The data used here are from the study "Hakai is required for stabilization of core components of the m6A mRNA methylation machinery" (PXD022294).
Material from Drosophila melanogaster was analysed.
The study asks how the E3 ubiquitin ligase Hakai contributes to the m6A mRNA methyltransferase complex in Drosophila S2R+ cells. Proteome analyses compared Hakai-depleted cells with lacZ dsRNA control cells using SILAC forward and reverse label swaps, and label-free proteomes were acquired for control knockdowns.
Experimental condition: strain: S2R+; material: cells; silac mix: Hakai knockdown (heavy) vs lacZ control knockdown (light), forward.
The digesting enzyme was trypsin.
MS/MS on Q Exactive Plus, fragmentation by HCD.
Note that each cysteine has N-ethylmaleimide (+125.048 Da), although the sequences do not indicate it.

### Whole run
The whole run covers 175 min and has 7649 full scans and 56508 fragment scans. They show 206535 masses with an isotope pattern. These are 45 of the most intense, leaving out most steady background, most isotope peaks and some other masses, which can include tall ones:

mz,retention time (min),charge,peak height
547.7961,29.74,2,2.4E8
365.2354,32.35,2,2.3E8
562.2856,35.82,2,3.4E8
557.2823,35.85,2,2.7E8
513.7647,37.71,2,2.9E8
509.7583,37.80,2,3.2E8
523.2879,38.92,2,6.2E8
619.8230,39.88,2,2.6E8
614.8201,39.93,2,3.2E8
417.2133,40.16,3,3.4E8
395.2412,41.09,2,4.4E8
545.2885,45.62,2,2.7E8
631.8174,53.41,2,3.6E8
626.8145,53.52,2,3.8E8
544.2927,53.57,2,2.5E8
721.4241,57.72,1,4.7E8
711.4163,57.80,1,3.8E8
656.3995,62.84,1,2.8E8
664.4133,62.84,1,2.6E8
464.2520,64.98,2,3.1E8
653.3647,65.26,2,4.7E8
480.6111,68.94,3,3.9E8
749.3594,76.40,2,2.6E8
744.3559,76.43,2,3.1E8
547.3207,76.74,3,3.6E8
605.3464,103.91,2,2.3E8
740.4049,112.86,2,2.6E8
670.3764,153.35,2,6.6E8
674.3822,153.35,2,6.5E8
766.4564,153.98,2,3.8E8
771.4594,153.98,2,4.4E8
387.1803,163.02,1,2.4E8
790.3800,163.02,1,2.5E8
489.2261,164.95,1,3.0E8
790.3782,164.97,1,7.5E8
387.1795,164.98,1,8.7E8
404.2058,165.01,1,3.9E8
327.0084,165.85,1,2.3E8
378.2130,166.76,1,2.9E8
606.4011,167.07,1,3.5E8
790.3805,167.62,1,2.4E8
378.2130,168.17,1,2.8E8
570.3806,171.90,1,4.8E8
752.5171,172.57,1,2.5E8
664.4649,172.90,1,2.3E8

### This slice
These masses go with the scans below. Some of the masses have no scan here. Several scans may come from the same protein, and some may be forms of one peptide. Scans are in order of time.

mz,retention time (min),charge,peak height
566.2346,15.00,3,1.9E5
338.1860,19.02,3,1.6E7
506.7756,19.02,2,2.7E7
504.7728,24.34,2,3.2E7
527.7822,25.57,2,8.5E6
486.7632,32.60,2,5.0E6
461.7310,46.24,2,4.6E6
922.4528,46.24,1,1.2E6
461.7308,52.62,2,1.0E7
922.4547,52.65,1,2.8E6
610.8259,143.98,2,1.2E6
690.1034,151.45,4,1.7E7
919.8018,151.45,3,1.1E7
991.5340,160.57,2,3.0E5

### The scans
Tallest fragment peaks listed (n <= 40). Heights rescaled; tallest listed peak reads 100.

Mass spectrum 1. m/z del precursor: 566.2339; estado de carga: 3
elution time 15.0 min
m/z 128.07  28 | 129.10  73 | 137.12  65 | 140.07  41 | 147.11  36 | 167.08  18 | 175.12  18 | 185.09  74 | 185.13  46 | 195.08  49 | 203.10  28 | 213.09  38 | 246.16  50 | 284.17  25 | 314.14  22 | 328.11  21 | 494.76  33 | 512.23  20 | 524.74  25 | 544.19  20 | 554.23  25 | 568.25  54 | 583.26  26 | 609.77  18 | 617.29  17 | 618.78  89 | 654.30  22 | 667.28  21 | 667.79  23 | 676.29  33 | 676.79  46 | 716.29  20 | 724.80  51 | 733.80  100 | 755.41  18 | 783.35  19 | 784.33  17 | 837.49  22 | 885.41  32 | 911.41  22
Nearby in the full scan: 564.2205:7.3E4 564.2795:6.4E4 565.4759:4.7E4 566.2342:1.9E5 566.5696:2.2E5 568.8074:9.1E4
Fragment ions:
129.10 y1-H2O
147.11 y1
203.10 a2
213.09 b2-H2O
284.17 y2
328.11 b3-H2O
512.23 y3
524.74 y8++
544.19 b5-H2O
568.25 y9++
583.26 y4
609.77 y10-H2O++
618.78 y10++
654.30 y5
667.28 y11-H2O++
667.79 y11-H2O++ isotope
676.29 y11++
676.79 y11++ isotope
724.80 y12-H2O++
733.80 y12++
783.35 y6
784.33 y13++
911.41 y7
Peptide: ETDDTSHQEAACHK (0.99)
Source protein: Alpha-1-antiproteinase (SERPINA1, P34955, Bos taurus), a common contaminant

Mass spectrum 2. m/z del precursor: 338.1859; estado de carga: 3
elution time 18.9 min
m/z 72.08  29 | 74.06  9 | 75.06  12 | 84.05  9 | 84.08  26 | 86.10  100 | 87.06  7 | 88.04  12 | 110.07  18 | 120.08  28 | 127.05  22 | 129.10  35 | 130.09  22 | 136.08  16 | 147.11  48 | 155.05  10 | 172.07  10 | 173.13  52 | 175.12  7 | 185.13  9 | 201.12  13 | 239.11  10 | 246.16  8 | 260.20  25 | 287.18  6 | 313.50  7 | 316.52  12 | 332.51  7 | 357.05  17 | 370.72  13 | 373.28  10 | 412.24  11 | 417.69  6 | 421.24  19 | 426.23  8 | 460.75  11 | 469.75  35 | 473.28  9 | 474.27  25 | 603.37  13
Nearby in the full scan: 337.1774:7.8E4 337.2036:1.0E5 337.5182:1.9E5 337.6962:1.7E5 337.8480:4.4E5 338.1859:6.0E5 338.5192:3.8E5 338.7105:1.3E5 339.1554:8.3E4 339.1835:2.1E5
Fragment ions:
74.06 y1++
84.05 imm. E-H2O
84.08 imm. K-NH3
86.10 imm. L/I
87.06 imm. N
110.07 imm. H
129.10 y1-H2O
130.09 y1-NH3
147.11 y1
155.05 b2-NH3
172.07 b2
239.11 int. TH
260.20 y2
332.51 precursor-NH3+++
370.72 y6++
373.28 y3
412.24 y7-H2O++
421.24 y7++
469.75 y8-NH3++
603.37 y5
Peptide: GNTHTEILK (0.99)
Source protein: Alpha-1-antiproteinase (SERPINA1, P34955, Bos taurus), a common contaminant

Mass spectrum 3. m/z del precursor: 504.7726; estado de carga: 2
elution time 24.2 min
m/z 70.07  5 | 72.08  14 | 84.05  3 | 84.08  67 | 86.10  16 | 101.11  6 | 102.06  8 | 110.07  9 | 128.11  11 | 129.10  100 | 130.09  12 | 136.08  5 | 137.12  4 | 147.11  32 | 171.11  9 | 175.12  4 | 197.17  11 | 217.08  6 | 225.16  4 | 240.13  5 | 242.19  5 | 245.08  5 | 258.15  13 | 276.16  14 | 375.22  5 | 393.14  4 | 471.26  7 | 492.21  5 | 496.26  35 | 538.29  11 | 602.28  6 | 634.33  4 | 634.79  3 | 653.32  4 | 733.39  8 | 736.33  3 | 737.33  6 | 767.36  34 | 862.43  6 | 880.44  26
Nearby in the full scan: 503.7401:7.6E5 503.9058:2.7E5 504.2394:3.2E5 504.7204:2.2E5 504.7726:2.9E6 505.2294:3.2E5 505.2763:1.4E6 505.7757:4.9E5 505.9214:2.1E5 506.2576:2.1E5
Fragment ions:
72.08 imm. V
84.05 imm. E-H2O
84.08 imm. K-NH3
86.10 imm. L/I
101.11 a1
102.06 imm. E
129.10 y1-H2O
130.09 y1-NH3
136.08 imm. Y
147.11 y1
225.16 b2-NH3
242.19 b2
258.15 y2-H2O
276.16 y2
375.22 y3
393.14 int. NDY
471.26 b4
492.21 int. NDYV
496.26 precursor-NH3++
538.29 y4
634.33 b5
653.32 y5
733.39 b6
767.36 y6
862.43 b7
880.44 y7
Peptide: KINDYVEK (0.99)
Source protein: Alpha-1-antiproteinase (SERPINA1, P34955, Bos taurus), a common contaminant

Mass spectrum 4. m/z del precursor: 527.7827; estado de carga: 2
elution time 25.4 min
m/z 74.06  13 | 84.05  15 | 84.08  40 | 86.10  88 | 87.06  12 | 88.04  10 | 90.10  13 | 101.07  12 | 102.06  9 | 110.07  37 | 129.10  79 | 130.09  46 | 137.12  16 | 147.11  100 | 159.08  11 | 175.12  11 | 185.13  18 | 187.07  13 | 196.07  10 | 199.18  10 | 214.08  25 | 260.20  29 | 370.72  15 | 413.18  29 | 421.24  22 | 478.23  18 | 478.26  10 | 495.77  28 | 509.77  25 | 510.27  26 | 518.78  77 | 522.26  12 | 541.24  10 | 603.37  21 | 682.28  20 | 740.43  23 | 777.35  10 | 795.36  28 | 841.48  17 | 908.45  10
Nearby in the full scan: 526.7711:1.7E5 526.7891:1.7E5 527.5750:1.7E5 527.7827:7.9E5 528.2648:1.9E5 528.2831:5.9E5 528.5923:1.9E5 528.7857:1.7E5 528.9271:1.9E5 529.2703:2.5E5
Against scan 2, the neutral mass is about 42.01 Da heavier. Recurring here: scan 2's y1, y2, y5, y6++ and y7++. Shifted by that mass: scan 2's b2 to 214.08.
Fragment ions:
74.06 imm. T
84.05 imm. E-H2O
84.08 imm. K-NH3
86.10 imm. L/I
87.06 imm. N
102.06 imm. E
110.07 imm. H
129.10 y1-H2O
130.09 y1-NH3
147.11 y1
196.07 b2-H2O
214.08 b2
260.20 y2
370.72 y6++
421.24 y7++
478.26 y8++
518.78 precursor-H2O++
603.37 y5
682.28 b6
740.43 y6
777.35 b7-H2O
795.36 b7
841.48 y7
908.45 b8
Peptide: [Acetyl]-GNTHTEILK (0.80)
Source protein: Alpha-1-antiproteinase (SERPINA1, P34955, Bos taurus), a common contaminant, if the peptide is right

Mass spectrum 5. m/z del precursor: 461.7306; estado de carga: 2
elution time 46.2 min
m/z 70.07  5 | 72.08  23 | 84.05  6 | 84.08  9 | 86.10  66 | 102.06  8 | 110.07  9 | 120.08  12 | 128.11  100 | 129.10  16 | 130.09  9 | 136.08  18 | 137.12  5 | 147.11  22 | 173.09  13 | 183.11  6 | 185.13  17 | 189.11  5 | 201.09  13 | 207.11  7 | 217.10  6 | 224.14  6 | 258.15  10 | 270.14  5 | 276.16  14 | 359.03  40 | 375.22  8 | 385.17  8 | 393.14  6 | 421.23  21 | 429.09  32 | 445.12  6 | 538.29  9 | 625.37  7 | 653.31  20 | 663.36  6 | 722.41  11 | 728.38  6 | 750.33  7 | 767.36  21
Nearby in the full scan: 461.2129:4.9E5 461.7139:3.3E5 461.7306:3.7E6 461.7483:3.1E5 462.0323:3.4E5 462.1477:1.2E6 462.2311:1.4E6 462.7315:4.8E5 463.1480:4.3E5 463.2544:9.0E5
Against scan 3, the neutral mass is about 86.08 Da lighter. Shared peaks include that scan's y1, y2, y3, y4, y5 and y6. Shifted by that mass: that scan's b4 to 385.17 (b3 here).
Fragment ions:
72.08 imm. V
84.05 imm. E-H2O
84.08 imm. K-NH3
86.10 imm. L/I
102.06 imm. E
128.11 a1
129.10 y1-H2O
130.09 y1-NH3
136.08 imm. Y
147.11 y1
258.15 y2-H2O
270.14 b2
276.16 y2
375.22 y3
385.17 b3
393.14 int. NDY
538.29 y4
653.31 y5
750.33 y6-NH3
767.36 y6
Peptide: [Acetyl]-INDYVEK (0.85)
Source protein: Alpha-1-antiproteinase (SERPINA1, P34955, Bos taurus), a common contaminant

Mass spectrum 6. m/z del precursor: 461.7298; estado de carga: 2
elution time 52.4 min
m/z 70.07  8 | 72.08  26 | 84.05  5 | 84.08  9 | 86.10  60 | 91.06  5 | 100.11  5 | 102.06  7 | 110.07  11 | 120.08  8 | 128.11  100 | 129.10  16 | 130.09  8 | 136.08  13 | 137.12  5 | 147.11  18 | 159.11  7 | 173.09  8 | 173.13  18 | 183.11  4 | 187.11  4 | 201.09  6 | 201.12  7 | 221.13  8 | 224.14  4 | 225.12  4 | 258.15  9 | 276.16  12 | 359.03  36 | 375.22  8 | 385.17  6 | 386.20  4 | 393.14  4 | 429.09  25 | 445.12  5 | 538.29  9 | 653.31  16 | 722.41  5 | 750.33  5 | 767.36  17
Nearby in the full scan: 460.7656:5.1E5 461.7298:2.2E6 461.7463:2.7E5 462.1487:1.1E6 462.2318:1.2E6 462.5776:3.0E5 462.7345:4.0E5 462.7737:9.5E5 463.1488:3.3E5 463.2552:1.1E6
Same precursor as scan 5, but 6 min later. The peaks in common include that scan's b3, y1, y2, y3, y4, y5 and y6.
Fragment ions:
72.08 imm. V
84.05 imm. E-H2O
84.08 imm. K-NH3
86.10 imm. L/I
102.06 imm. E
128.11 a1
129.10 y1-H2O
130.09 y1-NH3
136.08 imm. Y
147.11 y1
258.15 y2-H2O
276.16 y2
375.22 y3
385.17 b3
393.14 int. NDY
538.29 y4
653.31 y5
750.33 y6-NH3
767.36 y6
Peptide: [Acetyl]-INDYVEK (0.90)
Source protein: Alpha-1-antiproteinase (SERPINA1, P34955, Bos taurus), a common contaminant

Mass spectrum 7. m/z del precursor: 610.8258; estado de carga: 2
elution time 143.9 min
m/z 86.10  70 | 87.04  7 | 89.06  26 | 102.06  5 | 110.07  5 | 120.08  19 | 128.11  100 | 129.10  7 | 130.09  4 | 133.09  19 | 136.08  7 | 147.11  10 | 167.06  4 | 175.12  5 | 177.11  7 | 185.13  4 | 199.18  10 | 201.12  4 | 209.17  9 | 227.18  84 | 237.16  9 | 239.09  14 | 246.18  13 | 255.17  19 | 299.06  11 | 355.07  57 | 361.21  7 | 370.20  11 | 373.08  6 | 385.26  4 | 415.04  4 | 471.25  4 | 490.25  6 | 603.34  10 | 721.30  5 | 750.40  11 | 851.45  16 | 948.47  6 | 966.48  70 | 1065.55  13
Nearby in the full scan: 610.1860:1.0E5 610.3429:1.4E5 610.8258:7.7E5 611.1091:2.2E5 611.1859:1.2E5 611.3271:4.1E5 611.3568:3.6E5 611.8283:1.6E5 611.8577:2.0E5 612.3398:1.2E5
Fragment ions:
86.10 imm. L/I
102.06 imm. E
120.08 imm. F
128.11 a1
129.10 y1-H2O
130.09 y1-NH3
147.11 y1
227.18 a2
237.16 b2-H2O
246.18 y2
255.17 b2
361.21 y3
370.20 b3
471.25 b4
490.25 y4
603.34 y5
750.40 y6
851.45 y7
948.47 y8-H2O
966.48 y8
1065.55 y9
Peptide: [Acetyl]-LVDTFLEDVK (0.75)
Source protein: Alpha-1-antiproteinase (SERPINA1, P34955, Bos taurus), a common contaminant, if the peptide is right

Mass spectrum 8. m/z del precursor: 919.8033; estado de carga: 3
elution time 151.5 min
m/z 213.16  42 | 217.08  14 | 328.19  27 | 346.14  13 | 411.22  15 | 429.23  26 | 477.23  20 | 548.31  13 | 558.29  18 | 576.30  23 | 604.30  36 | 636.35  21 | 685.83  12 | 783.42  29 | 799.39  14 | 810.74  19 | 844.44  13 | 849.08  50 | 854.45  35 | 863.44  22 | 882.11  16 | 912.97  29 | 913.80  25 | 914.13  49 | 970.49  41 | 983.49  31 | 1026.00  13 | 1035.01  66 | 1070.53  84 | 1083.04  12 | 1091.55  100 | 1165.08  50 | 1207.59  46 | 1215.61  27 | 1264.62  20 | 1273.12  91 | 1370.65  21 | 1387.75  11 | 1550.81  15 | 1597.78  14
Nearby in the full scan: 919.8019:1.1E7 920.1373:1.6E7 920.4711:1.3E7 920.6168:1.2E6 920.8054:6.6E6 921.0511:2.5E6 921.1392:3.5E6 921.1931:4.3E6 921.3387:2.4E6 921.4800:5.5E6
Fragment ions:
213.16 b2
217.08 int. DT
328.19 b3
411.22 b4-H2O
429.23 b4
477.23 int. DTFL
548.31 a5
558.29 b5-H2O
576.30 b5
604.30 y10++
636.35 y5
685.83 y11++
783.42 y6
799.39 y13++
810.74 y20+++
844.44 b14++
849.08 y21+++
854.45 y7
863.44 y14++
882.11 y22+++
912.97 y15++
913.80 precursor-H2O+++
914.13 precursor-NH3+++
970.49 y16++
983.49 y8
1026.00 y17-H2O++
1035.01 y17++
1070.53 y9
1083.04 y18-NH3++
1091.55 y18++
1165.08 y19++
1207.59 y10
1215.61 y20++
1264.62 y21-NH3++
1273.12 y21++
1370.65 y11
1387.75 b12
1550.81 b13
1597.78 y13
Peptide: LVDTFLEDVKNLYHSEAFSINFR (0.99)
Source protein: Alpha-1-antiproteinase (SERPINA1, P34955, Bos taurus), a common contaminant

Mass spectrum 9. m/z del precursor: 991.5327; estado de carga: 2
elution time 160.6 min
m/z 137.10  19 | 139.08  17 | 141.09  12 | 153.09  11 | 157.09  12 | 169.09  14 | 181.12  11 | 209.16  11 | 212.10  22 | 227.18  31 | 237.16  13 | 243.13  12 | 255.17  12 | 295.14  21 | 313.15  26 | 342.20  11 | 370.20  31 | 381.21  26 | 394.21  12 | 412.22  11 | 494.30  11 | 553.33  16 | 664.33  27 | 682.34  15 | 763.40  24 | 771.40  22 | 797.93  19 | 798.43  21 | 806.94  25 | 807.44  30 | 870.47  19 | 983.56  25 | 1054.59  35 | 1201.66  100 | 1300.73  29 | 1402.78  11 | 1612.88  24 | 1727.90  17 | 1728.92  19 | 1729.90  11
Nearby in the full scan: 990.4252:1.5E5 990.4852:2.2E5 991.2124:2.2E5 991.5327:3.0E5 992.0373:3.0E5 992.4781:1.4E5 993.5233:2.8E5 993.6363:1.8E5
Fragment ions:
212.10 int. PN
227.18 a2
237.16 b2-H2O
255.17 b2
295.14 int. PNT-H2O
313.15 int. PNT
342.20 a3
370.20 b3
381.21 y3
412.22 int. PNTV
494.30 y4
664.33 b6-H2O
682.34 b6
763.40 b7-H2O
771.40 y6
797.93 y14-H2O++
798.43 y14-NH3++
806.94 y14++
807.44 y14++ isotope
870.47 y7
983.56 y8
1054.59 y9
1201.66 y10
1300.73 y11
1612.88 y14
1727.90 y15
Peptide: [Acetyl]-VLDPNTVFALVNYISFK (0.85)
Source protein: Alpha-1-antiproteinase (SERPINA1, P34955, Bos taurus), a common contaminant

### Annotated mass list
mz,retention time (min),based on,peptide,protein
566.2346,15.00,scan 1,ETDDTSHQEAACHK,"SERPINA1 of Bos taurus, a contaminant"
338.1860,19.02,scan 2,GNTHTEILK,"SERPINA1 of Bos taurus, a contaminant"
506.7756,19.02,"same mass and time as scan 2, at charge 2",GNTHTEILK,"SERPINA1 of Bos taurus, a contaminant"
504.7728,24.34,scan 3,KINDYVEK,"SERPINA1 of Bos taurus, a contaminant"
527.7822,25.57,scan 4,[Acetyl]-GNTHTEILK (uncertain),"SERPINA1 of Bos taurus, a contaminant, if the peptide is right"
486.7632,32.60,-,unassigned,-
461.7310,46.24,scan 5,[Acetyl]-INDYVEK,"SERPINA1 of Bos taurus, a contaminant"
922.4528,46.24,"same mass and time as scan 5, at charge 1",[Acetyl]-INDYVEK,"SERPINA1 of Bos taurus, a contaminant"
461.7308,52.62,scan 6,[Acetyl]-INDYVEK,"SERPINA1 of Bos taurus, a contaminant"
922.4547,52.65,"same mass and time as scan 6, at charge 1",[Acetyl]-INDYVEK,"SERPINA1 of Bos taurus, a contaminant"
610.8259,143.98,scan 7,[Acetyl]-LVDTFLEDVK (uncertain),"SERPINA1 of Bos taurus, a contaminant, if the peptide is right"
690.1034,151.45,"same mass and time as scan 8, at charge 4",LVDTFLEDVKNLYHSEAFSINFR,"SERPINA1 of Bos taurus, a contaminant"
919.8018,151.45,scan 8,LVDTFLEDVKNLYHSEAFSINFR,"SERPINA1 of Bos taurus, a contaminant"
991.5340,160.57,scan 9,[Acetyl]-VLDPNTVFALVNYISFK,"SERPINA1 of Bos taurus, a contaminant"

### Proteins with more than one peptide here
- Scans 1, 2, 3, 5, 6, 8 and 9: 6 peptides of Alpha-1-antiproteinase (SERPINA1, P34955, Bos taurus), a common contaminant. These scans cover residues 34-47, 92-100, 148-170, 178-185 and 197-213 of its 416 residues. Scans 4 and 7 may belong here too.